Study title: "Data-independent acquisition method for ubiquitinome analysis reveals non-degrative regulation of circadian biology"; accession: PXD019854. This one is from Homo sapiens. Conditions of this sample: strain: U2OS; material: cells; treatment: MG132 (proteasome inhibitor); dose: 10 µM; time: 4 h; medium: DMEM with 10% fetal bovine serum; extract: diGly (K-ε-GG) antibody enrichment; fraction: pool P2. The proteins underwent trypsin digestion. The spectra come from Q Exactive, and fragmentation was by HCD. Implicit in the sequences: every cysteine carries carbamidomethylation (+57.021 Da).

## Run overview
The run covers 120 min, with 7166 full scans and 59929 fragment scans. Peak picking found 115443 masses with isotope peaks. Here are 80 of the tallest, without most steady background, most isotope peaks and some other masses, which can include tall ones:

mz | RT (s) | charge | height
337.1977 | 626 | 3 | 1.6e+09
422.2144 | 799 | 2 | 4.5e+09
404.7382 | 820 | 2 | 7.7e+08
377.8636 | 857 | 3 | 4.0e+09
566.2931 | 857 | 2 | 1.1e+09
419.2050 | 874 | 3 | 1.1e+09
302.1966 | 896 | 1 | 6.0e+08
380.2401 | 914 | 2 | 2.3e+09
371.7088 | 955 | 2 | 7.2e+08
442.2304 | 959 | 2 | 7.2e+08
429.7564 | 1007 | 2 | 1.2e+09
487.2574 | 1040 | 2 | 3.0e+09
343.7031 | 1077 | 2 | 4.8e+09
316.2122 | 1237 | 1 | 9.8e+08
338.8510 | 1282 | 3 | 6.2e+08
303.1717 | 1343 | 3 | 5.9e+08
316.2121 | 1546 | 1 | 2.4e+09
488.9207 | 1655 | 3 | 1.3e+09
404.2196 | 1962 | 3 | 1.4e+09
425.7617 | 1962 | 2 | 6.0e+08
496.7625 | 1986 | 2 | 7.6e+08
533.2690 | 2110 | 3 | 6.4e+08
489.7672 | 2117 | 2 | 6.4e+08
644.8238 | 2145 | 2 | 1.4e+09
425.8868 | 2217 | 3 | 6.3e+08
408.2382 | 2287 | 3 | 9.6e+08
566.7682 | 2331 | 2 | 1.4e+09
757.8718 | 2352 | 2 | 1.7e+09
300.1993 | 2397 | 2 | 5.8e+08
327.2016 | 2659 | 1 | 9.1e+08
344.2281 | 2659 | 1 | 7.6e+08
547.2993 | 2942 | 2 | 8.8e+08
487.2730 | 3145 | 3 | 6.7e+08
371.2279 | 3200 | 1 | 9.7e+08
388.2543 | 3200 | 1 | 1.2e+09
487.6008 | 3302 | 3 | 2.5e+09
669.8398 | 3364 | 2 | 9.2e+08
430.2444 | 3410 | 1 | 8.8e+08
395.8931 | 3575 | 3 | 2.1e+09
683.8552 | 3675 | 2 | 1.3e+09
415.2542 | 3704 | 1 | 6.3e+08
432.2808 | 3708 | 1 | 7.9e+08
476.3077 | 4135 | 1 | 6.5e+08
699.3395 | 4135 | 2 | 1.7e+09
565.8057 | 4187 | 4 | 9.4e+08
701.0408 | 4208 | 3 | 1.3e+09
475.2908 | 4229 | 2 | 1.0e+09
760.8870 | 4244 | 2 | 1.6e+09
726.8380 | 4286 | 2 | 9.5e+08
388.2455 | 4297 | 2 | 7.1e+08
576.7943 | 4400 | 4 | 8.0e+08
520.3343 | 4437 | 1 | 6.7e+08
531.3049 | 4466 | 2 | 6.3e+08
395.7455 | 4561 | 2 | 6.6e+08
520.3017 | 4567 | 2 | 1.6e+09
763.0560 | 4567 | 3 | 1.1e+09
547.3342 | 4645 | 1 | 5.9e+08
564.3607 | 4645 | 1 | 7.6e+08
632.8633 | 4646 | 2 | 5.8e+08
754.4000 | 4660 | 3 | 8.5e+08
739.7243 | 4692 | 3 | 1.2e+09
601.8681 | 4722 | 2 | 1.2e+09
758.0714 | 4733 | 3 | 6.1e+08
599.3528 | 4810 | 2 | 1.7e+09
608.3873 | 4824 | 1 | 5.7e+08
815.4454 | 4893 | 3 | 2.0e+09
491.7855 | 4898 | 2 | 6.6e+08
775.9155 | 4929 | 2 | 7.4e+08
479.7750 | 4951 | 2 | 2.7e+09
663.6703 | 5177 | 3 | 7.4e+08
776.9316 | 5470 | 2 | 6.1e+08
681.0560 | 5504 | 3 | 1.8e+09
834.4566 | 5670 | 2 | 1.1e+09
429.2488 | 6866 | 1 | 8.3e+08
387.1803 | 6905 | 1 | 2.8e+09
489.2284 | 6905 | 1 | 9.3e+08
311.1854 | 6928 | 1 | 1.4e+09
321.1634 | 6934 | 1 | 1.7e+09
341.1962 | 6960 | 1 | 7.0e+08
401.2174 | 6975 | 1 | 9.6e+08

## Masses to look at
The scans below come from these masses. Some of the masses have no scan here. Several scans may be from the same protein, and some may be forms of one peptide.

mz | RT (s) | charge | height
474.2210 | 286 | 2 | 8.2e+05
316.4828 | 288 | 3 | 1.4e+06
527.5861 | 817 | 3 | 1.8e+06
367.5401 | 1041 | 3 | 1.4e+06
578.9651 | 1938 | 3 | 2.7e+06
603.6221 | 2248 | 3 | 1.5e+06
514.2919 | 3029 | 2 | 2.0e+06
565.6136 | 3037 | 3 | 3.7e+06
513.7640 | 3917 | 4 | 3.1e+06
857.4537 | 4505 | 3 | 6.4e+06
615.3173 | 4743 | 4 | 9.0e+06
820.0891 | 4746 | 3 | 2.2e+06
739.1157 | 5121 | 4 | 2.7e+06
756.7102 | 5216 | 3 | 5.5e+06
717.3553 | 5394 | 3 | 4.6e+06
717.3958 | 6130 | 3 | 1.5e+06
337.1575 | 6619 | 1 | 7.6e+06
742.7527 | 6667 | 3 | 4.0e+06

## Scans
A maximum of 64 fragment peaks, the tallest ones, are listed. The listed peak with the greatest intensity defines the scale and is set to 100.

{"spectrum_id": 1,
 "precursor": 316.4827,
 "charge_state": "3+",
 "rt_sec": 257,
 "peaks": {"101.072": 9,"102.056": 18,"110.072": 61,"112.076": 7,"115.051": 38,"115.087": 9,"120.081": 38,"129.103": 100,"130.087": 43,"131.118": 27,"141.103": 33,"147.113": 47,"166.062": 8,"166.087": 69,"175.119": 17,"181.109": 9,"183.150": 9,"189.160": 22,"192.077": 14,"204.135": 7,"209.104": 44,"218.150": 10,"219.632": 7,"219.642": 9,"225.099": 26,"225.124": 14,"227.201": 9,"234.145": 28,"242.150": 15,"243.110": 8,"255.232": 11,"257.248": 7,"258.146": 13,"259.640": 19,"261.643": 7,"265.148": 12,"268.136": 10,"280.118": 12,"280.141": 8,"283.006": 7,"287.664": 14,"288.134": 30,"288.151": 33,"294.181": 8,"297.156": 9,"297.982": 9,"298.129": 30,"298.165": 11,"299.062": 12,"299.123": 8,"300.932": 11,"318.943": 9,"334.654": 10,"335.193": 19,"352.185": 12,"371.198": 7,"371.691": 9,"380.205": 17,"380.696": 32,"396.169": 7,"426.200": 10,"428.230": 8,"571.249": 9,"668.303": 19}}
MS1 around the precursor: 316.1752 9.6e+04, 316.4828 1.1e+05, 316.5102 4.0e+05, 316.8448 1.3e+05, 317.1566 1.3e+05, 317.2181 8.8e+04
Assigned peaks:
mz,ion
110.072,imm H
115.087,a2
225.099,y2-H2O
243.110,y2
280.141,b3
334.654,y7 2+
571.249,y6
668.303,y7
Possible sequences: {"AAHPPSGSHS": "good"}

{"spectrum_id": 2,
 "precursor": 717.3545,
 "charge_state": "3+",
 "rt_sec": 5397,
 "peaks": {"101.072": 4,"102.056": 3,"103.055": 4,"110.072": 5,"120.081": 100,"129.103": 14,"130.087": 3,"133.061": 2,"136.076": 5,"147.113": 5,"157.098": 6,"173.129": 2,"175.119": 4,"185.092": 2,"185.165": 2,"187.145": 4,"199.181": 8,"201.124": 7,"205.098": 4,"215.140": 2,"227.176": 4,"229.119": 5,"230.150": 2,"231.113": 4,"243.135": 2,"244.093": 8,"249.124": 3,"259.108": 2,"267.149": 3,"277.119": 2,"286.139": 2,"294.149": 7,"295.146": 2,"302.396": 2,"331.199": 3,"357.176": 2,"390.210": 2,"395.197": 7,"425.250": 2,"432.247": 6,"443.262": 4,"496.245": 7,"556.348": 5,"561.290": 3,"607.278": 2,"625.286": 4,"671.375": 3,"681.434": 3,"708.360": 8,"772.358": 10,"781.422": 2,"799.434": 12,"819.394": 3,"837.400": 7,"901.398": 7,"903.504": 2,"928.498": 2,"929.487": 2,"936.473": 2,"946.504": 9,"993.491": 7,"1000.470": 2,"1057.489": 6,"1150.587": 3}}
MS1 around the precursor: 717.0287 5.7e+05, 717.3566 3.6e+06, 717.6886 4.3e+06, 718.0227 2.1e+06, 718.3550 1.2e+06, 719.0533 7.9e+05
Assigned peaks:
mz,ion
101.072,imm Q
102.056,imm E
120.081,imm F
129.103,y1-H2O
130.087,y1-NH3
147.113,y1
157.098,internal-GV
173.129,internal-SL-CO
199.181,internal-LI-CO
201.124,internal-SL
205.098,internal-FG
227.176,internal-LI
229.119,internal-ID
230.150,y2-CH4SO
244.093,internal-DQ
267.149,internal-FF-CO
277.119,y2-NH3
286.139,internal-GVE
294.149,y2
295.146,internal-FF
331.199,y3-CH4SO
357.176,internal-IDQ
395.197,y3
425.250,b3-H2O
432.247,y4-CH4SO
443.262,b3
496.245,y4
556.348,b4
561.290,y5-CH4SO
607.278,y5-H2O
625.286,y5
671.375,b5
708.360,y6-CH4SO
772.358,y6
781.422,b6-H2O
799.434,b6
819.394,b13-NH3 2+
837.400,y7-CH4SO
901.398,y7
928.498,b7-H2O
936.473,y8-CH4SO
946.504,b7
993.491,y9-CH4SO
1000.470,y8
1057.489,y9
1150.587,b9
Possible sequences: {"K[GG]SLIDQFFGVEFETTM[Oxidation]K": "firm"}

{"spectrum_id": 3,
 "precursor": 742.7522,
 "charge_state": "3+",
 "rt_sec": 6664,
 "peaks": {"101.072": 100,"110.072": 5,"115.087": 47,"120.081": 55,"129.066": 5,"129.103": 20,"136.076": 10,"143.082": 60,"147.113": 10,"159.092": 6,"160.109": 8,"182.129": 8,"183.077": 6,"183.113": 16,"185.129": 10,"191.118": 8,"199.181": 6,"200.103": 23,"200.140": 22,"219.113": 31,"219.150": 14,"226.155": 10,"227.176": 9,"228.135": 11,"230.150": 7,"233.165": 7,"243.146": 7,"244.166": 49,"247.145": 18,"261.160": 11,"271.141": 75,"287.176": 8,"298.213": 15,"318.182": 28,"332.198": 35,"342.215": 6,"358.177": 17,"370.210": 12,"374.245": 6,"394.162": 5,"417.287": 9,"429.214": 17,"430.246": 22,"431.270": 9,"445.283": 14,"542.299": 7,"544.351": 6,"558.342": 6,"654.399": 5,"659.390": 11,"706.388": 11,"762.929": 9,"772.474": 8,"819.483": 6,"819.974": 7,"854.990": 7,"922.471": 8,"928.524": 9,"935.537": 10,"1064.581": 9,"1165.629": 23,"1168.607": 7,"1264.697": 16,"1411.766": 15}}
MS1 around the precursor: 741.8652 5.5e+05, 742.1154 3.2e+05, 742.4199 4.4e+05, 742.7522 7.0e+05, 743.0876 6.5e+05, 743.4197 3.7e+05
Assigned peaks:
mz,ion
101.072,imm Q
115.087,a2
120.081,imm F
129.103,y1-H2O
136.076,imm Y
143.082,b2
147.113,y1
159.092,imm W
185.129,internal-AL
191.118,internal-FA-CO
199.181,internal-LL-CO
200.103,internal-AQ
200.140,internal-QV-CO
219.113,internal-FA
219.150,internal-VF-CO
226.155,y2-H2O
227.176,internal-LL
228.135,internal-QV
230.150,internal-TK
233.165,internal-LF-CO
243.146,a3
244.166,y2
247.145,internal-VF
261.160,internal-LF
271.141,b3
298.213,internal-ALL
318.182,internal-VFA
332.198,internal-FAL
342.215,a4
370.210,b4
374.245,internal-LLF
394.162,internal-TEY
430.246,y3
431.270,internal-VFAL
445.283,internal-FALL
558.342,y4
659.390,y5
706.388,y11 2+
762.929,y12 2+
772.474,y6
854.990,y14 2+
928.524,y15 2+
935.537,y7
1064.581,y8
1165.629,y9
1264.697,y10
1411.766,y11
Possible sequences: {"AAQVFALLFVTEYLTKWPK selected as M+1": "firm"}

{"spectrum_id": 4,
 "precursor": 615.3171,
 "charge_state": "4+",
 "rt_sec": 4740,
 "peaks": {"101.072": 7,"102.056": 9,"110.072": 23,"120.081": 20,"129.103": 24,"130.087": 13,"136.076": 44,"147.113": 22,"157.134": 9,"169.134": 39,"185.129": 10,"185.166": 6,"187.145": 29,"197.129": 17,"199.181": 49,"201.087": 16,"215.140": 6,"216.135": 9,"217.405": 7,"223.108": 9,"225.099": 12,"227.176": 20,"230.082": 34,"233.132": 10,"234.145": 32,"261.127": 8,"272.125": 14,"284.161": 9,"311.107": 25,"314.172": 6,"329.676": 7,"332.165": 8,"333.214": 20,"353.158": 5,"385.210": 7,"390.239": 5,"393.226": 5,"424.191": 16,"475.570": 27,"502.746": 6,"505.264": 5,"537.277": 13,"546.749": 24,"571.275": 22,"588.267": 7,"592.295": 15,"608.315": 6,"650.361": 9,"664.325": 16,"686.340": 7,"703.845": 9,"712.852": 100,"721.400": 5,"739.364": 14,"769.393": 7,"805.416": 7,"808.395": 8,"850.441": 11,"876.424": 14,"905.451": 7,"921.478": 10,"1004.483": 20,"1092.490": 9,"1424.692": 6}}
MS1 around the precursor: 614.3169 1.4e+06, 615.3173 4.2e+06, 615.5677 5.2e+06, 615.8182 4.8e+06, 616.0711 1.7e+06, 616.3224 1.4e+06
Assigned peaks:
mz,ion
102.056,imm E
110.072,imm H
120.081,imm F
129.103,y1-H2O
130.087,y1-NH3
136.076,imm Y
147.113,y1
157.134,internal-LA-CO
169.134,internal-PV-CO
185.129,internal-LA
197.129,internal-PV
199.181,a2
201.087,internal-AE
216.135,y2-H2O
225.099,internal-SH
227.176,b2
233.132,internal-M[Oxidation]L-CO
234.145,y2
261.127,internal-M[Oxidation]L
272.125,internal-AEA
284.161,internal-PVS
311.107,internal-YM[Oxidation]
314.172,internal-LAE
332.165,internal-M[Oxidation]LA
333.214,y3
353.158,internal-SHGA
385.210,internal-LAEA
390.239,b3
424.191,internal-LYM[Oxidation]
475.570,y14 3+
502.746,y10 2+
505.264,y5
537.277,b4
571.275,y11 2+
592.295,y6
650.361,b5
664.325,y13 2+
703.845,y14-H2O 2+
712.852,y14 2+
721.400,b6
739.364,y7
769.393,y15 2+
850.441,b7
876.424,y8
921.478,b8
1004.483,y10
1424.692,y14
Possible sequences: {"LLYM[Oxidation]LAEALPVSHGAHFSGDVSK": "firm"}

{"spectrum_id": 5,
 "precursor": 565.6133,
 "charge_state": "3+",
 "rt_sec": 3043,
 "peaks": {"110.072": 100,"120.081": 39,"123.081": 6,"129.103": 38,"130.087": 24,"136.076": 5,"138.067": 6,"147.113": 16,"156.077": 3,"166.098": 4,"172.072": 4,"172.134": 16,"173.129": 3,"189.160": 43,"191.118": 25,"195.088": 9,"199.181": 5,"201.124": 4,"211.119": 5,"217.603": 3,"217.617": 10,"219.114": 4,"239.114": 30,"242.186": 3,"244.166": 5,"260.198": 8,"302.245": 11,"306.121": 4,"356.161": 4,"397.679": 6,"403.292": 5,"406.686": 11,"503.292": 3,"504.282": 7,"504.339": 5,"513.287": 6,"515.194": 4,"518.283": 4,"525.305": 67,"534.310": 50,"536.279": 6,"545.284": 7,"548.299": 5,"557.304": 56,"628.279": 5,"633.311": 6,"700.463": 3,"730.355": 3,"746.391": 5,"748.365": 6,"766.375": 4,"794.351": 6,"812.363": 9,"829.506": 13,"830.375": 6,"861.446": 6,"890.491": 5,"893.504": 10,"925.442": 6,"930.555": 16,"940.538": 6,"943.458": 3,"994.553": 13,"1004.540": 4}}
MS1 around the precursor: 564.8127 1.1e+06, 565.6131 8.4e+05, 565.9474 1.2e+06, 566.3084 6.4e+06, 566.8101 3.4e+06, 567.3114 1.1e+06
Assigned peaks:
mz,ion
120.081,imm F
129.103,y1-H2O
130.087,y1-NH3
147.113,y1
191.118,a2
219.114,b2
242.186,y2-H2O
260.198,y2
518.283,y4
633.311,y5
730.355,y12-NH3 2+
746.391,y6
Possible sequences: {"AFGNSTEK[GG]LDEELK": "good"}

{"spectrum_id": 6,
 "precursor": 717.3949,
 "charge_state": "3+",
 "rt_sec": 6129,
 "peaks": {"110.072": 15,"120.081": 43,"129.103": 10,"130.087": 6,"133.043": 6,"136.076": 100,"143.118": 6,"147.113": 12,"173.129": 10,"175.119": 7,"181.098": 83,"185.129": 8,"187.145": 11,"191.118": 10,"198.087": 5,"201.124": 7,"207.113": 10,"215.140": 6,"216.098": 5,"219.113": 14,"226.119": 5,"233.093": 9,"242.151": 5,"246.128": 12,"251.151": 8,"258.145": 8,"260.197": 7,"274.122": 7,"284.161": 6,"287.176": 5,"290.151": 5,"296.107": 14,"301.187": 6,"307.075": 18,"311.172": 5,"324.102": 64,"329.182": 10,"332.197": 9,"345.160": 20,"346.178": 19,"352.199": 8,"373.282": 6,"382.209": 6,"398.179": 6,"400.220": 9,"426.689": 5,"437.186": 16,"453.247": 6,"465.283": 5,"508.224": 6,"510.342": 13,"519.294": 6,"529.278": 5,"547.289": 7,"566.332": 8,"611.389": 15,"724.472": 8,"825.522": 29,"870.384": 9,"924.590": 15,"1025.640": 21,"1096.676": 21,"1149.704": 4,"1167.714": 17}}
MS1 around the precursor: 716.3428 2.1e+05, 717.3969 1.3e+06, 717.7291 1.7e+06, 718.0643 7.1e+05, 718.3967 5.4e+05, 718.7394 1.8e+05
Assigned peaks:
mz,ion
110.072,imm H
120.081,imm F
129.103,y1-H2O
130.087,y1-NH3
133.043,imm C(cam)
136.076,imm Y
147.113,y1
173.129,internal-TV-CO
185.129,internal-LA
187.145,y3 2+
191.118,internal-AF-CO
198.087,internal-ASG-H2O
201.124,internal-TV
215.140,internal-TI
216.098,internal-ASG
219.113,internal-AF
242.151,internal-GLA
246.128,internal-CL-CO
251.151,internal-HL
258.145,internal-SGL
260.197,y2
274.122,internal-CL
290.151,internal-AFA
296.107,a2
324.102,b2
329.182,internal-ASGL
332.197,internal-LAF
345.160,internal-CLA
352.199,internal-ITH
373.282,y3
437.186,b3
453.247,internal-TITH
465.283,internal-ITHL
508.224,b4
510.342,y4
611.389,y5
724.472,y6
825.522,y7
870.384,b8
924.590,y8
1025.640,y9
1096.676,y10
1149.704,y11-H2O
1167.714,y11
Possible sequences: {"YCLAFASGLAATVTITHLLK": "firm"}

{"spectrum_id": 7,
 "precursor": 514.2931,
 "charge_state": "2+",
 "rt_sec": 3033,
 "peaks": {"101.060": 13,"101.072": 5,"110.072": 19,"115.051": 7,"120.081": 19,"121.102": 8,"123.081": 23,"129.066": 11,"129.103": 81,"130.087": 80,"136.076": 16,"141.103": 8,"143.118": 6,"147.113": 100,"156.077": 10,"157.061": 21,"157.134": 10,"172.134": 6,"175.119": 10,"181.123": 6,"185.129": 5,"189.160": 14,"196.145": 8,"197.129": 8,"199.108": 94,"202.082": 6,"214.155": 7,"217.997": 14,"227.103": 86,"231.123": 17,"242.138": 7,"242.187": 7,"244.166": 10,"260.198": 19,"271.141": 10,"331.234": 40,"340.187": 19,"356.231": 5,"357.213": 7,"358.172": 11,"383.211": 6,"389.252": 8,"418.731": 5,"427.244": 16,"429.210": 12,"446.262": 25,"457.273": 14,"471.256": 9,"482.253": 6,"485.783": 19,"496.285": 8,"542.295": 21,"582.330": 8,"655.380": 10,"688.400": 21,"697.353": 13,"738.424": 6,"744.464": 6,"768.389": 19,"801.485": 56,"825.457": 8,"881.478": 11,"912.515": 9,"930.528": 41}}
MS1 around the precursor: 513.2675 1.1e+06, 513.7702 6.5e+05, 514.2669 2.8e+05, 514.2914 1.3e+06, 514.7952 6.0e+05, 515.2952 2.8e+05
Assigned peaks:
mz,ion
129.103,y1-H2O
130.087,y1-NH3
147.113,y1
157.134,internal-AL-CO
185.129,internal-AL
199.108,a2
227.103,b2
242.187,y2-H2O
260.198,y2
331.234,y3
340.187,b3
356.231,internal-LK[GG]
358.172,internal-K[GG]D
429.210,internal-K[GG]DA
446.262,y4
471.256,internal-LK[GG]D
542.295,internal-LK[GG]DA
582.330,b4
688.400,y5
697.353,b5
768.389,b6
801.485,y6
881.478,b7
912.515,y7-H2O
930.528,y7
Possible sequences: {"PELK[GG]DALK": "firm"}

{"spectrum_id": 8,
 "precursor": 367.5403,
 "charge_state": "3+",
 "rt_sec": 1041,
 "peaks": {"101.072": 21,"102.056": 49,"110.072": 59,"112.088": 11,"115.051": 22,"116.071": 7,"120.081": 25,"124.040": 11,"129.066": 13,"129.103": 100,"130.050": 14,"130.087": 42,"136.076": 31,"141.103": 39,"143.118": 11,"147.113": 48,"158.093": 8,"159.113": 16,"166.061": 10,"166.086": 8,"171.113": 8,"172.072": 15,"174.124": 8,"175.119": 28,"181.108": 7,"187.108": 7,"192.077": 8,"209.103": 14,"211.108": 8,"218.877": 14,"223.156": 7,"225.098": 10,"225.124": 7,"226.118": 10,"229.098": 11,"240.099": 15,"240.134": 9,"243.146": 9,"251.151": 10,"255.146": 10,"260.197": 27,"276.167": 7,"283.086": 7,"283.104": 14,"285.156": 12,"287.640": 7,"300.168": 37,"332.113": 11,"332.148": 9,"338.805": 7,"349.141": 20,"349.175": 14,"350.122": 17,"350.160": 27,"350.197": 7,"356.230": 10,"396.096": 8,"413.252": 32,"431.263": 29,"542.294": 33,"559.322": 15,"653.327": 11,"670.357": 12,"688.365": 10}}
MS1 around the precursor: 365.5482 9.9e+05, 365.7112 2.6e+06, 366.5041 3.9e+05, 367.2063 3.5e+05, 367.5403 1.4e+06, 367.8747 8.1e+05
Assigned peaks:
mz,ion
101.072,imm Q
102.056,imm E
129.103,y1-H2O
130.087,y1-NH3
147.113,y1
260.197,y2
285.156,internal-GNL
300.168,b2
356.230,y3-H2O
413.252,b3
431.263,y4
542.294,b4
559.322,y5
653.327,b5-NH3
670.357,b5
688.365,y6
Possible sequences: {"K[GG]GLEQGNLK": "firm"}

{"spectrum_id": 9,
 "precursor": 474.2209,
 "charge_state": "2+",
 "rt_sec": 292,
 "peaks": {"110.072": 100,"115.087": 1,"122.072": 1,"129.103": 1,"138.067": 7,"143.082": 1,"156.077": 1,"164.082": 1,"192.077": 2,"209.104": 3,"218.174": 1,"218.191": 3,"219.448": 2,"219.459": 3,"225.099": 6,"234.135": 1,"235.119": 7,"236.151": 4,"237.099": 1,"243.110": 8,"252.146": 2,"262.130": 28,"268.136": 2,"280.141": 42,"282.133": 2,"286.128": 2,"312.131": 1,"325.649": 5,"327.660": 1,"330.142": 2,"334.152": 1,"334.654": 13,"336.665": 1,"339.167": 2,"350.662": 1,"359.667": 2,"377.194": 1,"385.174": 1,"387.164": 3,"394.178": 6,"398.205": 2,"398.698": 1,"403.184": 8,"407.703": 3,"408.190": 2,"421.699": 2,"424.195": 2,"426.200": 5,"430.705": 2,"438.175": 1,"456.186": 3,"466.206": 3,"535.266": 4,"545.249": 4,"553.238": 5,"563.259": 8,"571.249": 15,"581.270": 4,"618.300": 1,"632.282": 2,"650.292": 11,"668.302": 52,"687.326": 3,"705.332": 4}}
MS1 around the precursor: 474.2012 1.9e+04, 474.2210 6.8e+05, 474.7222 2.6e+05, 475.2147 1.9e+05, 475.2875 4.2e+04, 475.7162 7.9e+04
Same neutral mass as scan 1, in a different charge state. The peaks in common include that scan's b3, y2, y6, y7 and y7 2+.
Assigned peaks:
mz,ion
110.072,imm H
115.087,a2
143.082,b2
209.104,internal-AH
225.099,y2-H2O
235.119,internal-HP
243.110,y2
252.146,a3
262.130,b3-H2O
280.141,b3
286.128,y6 2+
312.131,y3-H2O
325.649,y7-H2O 2+
330.142,y3
334.654,y7 2+
339.167,internal-PPSG
377.194,b4
387.164,y4
394.178,y8-H2O 2+
403.184,y8 2+
421.699,b9 2+
426.200,internal-PPSGS
456.186,y5-H2O
466.206,internal-PSGSH
553.238,y6-H2O
563.259,internal-PPSGSH
571.249,y6
618.300,b7
650.292,y7-H2O
668.302,y7
687.326,b8-H2O
705.332,b8
Possible sequences: {"AAHPPSGSHS": "firm"}

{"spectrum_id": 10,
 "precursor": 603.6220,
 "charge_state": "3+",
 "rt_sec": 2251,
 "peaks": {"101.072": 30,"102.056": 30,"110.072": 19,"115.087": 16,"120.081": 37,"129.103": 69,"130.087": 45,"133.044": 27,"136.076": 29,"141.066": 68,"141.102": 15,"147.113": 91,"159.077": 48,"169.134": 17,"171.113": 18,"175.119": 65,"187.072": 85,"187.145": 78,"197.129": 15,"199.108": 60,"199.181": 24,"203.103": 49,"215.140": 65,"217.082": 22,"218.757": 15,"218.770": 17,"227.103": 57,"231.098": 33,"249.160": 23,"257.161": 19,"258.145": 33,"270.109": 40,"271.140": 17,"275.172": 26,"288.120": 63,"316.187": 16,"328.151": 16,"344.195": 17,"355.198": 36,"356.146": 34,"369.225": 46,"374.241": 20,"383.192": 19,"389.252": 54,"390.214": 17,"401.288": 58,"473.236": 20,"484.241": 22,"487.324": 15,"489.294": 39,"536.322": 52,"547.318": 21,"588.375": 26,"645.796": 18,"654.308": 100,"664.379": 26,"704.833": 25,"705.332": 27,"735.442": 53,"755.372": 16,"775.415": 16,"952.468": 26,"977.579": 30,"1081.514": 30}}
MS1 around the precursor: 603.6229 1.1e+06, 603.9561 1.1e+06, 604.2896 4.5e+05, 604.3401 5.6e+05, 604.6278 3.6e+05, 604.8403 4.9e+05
Assigned peaks:
mz,ion
101.072,imm Q
102.056,imm E
120.081,imm F
129.103,y1-H2O
130.087,y1-NH3
133.044,imm C(cam)
147.113,y1
159.077,a2
187.072,b2
270.109,b3-H2O
288.120,b3
316.187,internal-TLT
328.151,internal-TPE
356.146,internal-PEE
383.192,b4-H2O
389.252,y2
484.241,b5-H2O
536.322,y3
645.796,y9-NH3 2+
654.308,y9 2+
664.379,y4
704.833,y10 2+
705.332,y10 2+ M+1
775.415,y5-NH3
952.468,y6
1081.514,y7
Possible sequences: {"ADTLTPEECQQFK[GG]K": "firm"}

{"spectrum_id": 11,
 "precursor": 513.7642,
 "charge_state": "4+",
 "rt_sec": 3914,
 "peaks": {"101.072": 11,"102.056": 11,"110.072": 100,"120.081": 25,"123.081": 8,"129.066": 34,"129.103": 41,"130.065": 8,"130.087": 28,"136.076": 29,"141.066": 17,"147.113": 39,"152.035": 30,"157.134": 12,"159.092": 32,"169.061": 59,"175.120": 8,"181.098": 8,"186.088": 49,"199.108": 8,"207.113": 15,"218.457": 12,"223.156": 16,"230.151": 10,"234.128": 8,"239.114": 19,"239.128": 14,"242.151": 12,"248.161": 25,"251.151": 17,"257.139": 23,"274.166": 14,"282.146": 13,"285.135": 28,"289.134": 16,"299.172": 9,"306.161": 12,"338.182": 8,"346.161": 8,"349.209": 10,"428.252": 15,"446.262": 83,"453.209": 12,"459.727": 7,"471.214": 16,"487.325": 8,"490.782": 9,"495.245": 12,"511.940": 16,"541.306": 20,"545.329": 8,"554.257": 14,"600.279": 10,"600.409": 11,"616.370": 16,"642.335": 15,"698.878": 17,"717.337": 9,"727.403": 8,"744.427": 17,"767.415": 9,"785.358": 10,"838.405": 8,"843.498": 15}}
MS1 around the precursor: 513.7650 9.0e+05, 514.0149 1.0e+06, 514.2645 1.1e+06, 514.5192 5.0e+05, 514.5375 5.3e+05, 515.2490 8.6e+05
Assigned peaks:
mz,ion
101.072,imm Q
110.072,imm H
120.081,imm F
129.103,y1-H2O
130.087,y1-NH3
147.113,y1
159.092,imm W
169.061,b2-NH3
181.098,internal-PT-H2O
186.088,b2
199.108,internal-PT
223.156,internal-HI-CO
230.151,y2-H2O
239.114,internal-TH
248.161,y2
251.151,internal-HI
257.139,internal-FH-CO
285.135,internal-FH
299.172,internal-VQA
338.182,internal-HIS
349.209,y3
428.252,y4-H2O
446.262,y4
453.209,internal-HISD
471.214,internal-WFH
490.782,y9 2+
511.940,y14 3+
541.306,y10 2+
545.329,y5
616.370,y6
642.335,y12 2+
698.878,y13 2+
727.403,y7-NH3
744.427,y7
767.415,y14 2+
838.405,b7-H2O
843.498,y8
Possible sequences: {"GQWFHISDTHVQAVPTTK": "firm"}

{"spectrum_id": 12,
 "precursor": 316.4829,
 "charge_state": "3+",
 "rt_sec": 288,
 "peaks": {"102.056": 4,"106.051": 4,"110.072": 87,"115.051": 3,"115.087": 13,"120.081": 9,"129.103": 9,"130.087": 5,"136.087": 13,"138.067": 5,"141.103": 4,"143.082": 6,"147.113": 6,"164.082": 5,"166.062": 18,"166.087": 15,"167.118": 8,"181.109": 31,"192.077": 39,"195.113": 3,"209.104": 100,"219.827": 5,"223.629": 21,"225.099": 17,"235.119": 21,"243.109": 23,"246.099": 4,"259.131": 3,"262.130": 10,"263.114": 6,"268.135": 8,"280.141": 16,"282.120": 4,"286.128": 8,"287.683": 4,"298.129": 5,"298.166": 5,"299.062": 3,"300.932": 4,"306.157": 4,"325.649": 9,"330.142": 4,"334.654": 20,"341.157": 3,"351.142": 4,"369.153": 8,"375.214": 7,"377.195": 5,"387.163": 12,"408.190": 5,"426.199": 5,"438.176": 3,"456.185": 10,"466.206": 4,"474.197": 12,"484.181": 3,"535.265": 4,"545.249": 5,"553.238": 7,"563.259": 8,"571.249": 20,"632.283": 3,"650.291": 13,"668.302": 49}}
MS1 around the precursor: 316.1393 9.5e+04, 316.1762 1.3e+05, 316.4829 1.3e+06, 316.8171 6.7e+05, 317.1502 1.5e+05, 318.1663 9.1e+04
Same neutral mass as scan 9, in a different charge state and at about the same time. The peaks in common include that scan's b4, y2, y3, y4, y6, y6 2+, y7 and y7 2+.
Assigned peaks:
mz,ion
106.051,y1
110.072,imm H
115.087,a2
143.082,b2
167.118,internal-PP-CO
181.109,internal-AH-CO
195.113,internal-PP
209.104,internal-AH
225.099,y2-H2O
235.119,internal-HP
243.109,y2
262.130,b3-H2O
280.141,b3
282.120,internal-GSH
286.128,y6 2+
306.157,internal-AHP
325.649,y7-H2O 2+
330.142,y3
334.654,y7 2+
369.153,y4-H2O
377.195,b4
387.163,y4
426.199,internal-PPSGS
456.185,y5-H2O
466.206,internal-PSGSH
474.197,y5
553.238,y6-H2O
563.259,internal-PPSGSH
571.249,y6
650.291,y7-H2O
668.302,y7
Possible sequences: {"AAHPPSGSHS": "firm"}

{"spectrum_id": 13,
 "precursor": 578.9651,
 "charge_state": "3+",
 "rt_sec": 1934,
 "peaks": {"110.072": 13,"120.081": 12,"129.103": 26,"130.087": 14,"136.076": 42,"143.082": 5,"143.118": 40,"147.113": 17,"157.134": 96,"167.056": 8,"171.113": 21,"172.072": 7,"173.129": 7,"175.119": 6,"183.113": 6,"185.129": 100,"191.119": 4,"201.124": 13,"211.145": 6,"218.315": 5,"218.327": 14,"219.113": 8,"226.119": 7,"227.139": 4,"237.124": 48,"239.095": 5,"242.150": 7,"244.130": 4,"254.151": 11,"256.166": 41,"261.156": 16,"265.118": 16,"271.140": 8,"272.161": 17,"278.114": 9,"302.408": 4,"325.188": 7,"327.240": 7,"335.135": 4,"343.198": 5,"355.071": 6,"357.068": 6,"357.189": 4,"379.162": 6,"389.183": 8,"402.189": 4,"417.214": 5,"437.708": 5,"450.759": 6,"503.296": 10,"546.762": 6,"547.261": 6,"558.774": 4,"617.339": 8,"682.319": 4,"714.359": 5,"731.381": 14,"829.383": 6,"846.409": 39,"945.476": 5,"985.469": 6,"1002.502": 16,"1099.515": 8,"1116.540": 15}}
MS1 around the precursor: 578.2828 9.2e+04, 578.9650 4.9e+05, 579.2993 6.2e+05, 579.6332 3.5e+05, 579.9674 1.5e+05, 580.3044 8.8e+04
Assigned peaks:
mz,ion
129.103,y1-H2O
130.087,y1-NH3
136.076,imm Y
143.082,internal-AA
143.118,internal-AV-CO
147.113,y1
157.134,a2
171.113,internal-AV
172.072,internal-NG
173.129,internal-VT-CO
183.113,internal-VT-H2O
185.129,b2
201.124,internal-VT
237.124,internal-TY-CO
242.150,internal-AAV
244.130,y2-NH3
254.151,internal-AVT-H2O
256.166,b3
261.156,y2
265.118,internal-TY
271.140,internal-NGV
272.161,internal-AVT
278.114,internal-YN
335.135,internal-YNG
343.198,internal-AAVT
357.189,internal-NK[GG]
379.162,internal-TYN
503.296,y3
558.774,y9 2+
617.339,y4
682.319,y11-NH3 2+
714.359,y5-NH3
731.381,y5
829.383,y6-NH3
846.409,y6
945.476,y7
985.469,y8-NH3
1002.502,y8
1099.515,y9-NH3
1116.540,y9
Possible sequences: {"LAAVTYNGVDNNK[GG]NK": "firm"}

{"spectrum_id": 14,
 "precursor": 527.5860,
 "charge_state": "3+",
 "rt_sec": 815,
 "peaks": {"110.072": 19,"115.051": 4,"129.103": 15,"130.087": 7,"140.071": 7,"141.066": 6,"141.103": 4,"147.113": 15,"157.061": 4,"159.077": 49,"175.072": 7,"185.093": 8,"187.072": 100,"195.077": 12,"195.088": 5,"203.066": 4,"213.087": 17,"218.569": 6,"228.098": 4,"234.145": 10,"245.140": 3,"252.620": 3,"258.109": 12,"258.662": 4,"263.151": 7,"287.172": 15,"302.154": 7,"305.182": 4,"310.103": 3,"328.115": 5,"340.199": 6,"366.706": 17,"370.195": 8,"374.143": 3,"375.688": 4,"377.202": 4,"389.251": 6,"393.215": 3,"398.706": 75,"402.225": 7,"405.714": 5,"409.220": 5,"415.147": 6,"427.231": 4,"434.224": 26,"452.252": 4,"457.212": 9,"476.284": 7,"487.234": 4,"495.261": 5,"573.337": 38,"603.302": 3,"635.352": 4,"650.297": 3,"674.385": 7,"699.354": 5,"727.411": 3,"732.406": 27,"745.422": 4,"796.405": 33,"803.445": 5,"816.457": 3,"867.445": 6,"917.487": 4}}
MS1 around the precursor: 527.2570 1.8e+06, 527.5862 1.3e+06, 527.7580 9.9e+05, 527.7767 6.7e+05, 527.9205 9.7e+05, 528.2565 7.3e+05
Assigned peaks:
mz,ion
129.103,y1-H2O
130.087,y1-NH3
147.113,y1
213.087,b2-H2O
287.172,y4 2+
328.115,b3-H2O
389.251,y2
415.147,b4-H2O
452.252,y8 2+
476.284,y3
573.337,y4
674.385,y5
727.411,y6-H2O
745.422,y6
816.457,y7
Possible sequences: {"ETDSSSASAATPSK[GG]K": "firm"}

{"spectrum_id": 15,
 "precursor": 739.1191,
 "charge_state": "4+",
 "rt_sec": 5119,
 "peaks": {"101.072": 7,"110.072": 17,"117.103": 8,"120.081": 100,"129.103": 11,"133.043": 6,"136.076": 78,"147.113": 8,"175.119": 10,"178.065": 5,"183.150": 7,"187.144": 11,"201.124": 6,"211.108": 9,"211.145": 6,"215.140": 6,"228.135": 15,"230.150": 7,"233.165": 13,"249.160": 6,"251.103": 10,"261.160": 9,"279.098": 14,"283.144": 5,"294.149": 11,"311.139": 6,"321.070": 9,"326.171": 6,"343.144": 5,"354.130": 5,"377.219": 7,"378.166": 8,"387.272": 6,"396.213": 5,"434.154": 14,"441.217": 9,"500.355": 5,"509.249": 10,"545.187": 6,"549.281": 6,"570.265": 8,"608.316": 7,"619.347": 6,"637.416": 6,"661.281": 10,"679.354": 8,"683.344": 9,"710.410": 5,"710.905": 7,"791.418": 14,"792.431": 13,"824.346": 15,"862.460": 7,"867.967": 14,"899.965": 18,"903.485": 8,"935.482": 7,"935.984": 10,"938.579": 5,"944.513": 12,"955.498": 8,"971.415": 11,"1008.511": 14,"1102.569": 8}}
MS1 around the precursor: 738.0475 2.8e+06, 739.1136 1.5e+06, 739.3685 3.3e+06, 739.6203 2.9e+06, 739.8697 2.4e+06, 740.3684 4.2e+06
Assigned peaks:
mz,ion
101.072,imm Q
110.072,imm H
120.081,imm F
129.103,y1-H2O
133.043,imm C(cam)
136.076,imm Y
147.113,y1
183.150,internal-PL-CO
211.108,b2-NH3
211.145,internal-PL
228.135,b2
230.150,y2-CH4SO
233.165,internal-FI-CO
261.160,internal-FI
283.144,internal-YF-CO
294.149,y2
311.139,internal-YF
321.070,internal-CC
326.171,internal-PLD
377.219,y3-CH4SO
434.154,internal-CCL
441.217,y3
549.281,internal-PSGHGL
570.265,y4
619.347,y5-CH4SO
661.281,b5
683.344,y5
824.346,b6
867.967,y15-CH4SO 2+
899.965,y15 2+
903.485,y16-CH4SO 2+
935.482,y16 2+
935.984,y16 2+ M+1
944.513,y8-CH4SO
971.415,b7
1008.511,y8
Possible sequences: {"VQCCLYFIAPSGHGLK[GG]PLDIEFM[Oxidation]K": "firm"}

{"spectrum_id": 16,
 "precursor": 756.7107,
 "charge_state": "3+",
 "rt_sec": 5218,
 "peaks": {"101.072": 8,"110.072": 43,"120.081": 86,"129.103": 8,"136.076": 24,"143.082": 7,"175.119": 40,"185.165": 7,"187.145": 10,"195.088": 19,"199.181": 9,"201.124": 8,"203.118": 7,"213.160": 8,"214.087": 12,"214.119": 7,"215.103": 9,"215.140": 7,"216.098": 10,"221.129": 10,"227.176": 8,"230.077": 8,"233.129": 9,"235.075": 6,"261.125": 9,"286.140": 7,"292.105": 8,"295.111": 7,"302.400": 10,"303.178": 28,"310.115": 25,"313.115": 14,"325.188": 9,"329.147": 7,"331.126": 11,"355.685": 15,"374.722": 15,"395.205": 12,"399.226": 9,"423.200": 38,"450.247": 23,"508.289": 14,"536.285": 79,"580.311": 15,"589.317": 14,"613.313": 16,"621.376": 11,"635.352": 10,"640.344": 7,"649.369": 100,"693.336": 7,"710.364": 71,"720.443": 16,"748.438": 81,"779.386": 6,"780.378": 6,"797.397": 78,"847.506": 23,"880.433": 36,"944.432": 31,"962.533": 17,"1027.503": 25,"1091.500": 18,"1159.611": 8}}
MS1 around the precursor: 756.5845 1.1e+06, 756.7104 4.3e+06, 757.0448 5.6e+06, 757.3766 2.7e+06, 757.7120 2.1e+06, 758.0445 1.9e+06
Assigned peaks:
mz,ion
101.072,imm Q
110.072,imm H
120.081,imm F
136.076,imm Y
175.119,y1
185.165,internal-LV-CO
195.088,b2
199.181,internal-II-CO
213.160,internal-LV
215.103,internal-VD
216.098,internal-NT
227.176,internal-II
230.077,internal-DN
233.129,internal-PY-CO
235.075,internal-M[Oxidation]S
261.125,internal-PY
286.140,internal-GDI
292.105,b3-H2O
295.111,internal-FM[Oxidation]
303.178,y2
310.115,b3
313.115,internal-DNT-H2O
325.188,b6 2+
329.147,internal-VDN
331.126,internal-DNT
355.685,y5 2+
374.722,b7 2+
395.205,a4
399.226,internal-GDII
423.200,b4
450.247,y3
508.289,a5
536.285,b5
580.311,b11-H2O 2+
589.317,b11 2+
613.313,y4
621.376,a6
649.369,b6
693.336,y5-NH3
710.364,y5
720.443,a7
748.438,b7
779.386,y6-H2O
797.397,y6
847.506,b8
880.433,y7-CH4SO
944.432,y7
962.533,b9
1027.503,y8-CH4SO
1091.500,y8
1159.611,b11-H2O
Possible sequences: {"HGDIILVVDNTFM[Oxidation]SPYFQR": "firm"}

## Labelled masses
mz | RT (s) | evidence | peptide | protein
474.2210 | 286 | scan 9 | AAHPPSGSHS | CTH
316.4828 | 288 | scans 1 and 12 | AAHPPSGSHS | CTH
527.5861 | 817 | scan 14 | ETDSSSASAATPSK[GG]K | USP14
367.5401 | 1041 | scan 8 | K[GG]GLEQGNLK | USP16
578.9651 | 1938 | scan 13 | LAAVTYNGVDNNK[GG]NK | SEPTIN7
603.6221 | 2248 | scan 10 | ADTLTPEECQQFK[GG]K | SEPTIN7
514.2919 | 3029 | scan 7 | PELK[GG]DALK | USP14
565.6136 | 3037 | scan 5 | AFGNSTEK[GG]LDEELK | USP16
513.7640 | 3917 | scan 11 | GQWFHISDTHVQAVPTTK | USP16
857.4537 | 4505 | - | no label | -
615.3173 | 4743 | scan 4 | LLYM[Oxidation]LAEALPVSHGAHFSGDVSK | XPOT
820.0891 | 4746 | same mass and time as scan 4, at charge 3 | LLYM[Oxidation]LAEALPVSHGAHFSGDVSK | XPOT
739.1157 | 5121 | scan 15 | VQCCLYFIAPSGHGLK[GG]PLDIEFM[Oxidation]K | SEPTIN7
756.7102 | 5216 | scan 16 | HGDIILVVDNTFM[Oxidation]SPYFQR | CTH
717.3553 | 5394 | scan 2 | K[GG]SLIDQFFGVEFETTM[Oxidation]K | USP14
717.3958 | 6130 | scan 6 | YCLAFASGLAATVTITHLLK | CTH
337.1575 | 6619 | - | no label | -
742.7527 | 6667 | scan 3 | AAQVFALLFVTEYLTKWPK selected as M+1 | XPOT

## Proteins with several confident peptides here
- Scans 1, 6, 9, 12 and 16: 3 peptides of Cystathionine gamma-lyase (CTH, P32929). These scans cover residues 83-102, 179-197 and 396-405 of its 405 residues.
- Scans 2, 7 and 14: 3 peptides of Ubiquitin carboxyl-terminal hydrolase 14 (USP14, P54578). These scans cover residues 127-134 and 225-256 of its 494 residues.
- Scans 3 and 4: 2 peptides of Exportin-T (XPOT, O43592). These scans cover residues 105-123 and 452-474 of its 962 residues.
- Scans 5, 8 and 11: 3 peptides of Ubiquitin carboxyl-terminal hydrolase 16 (USP16, Q9Y5T5). These scans cover residues 29-37, 326-339 and 791-808 of its 823 residues.
- Scans 10, 13 and 15: 3 peptides of Septin-7 (SEPTIN7, Q16181). These scans cover residues 158-181, 196-209 and 314-328 of its 437 residues.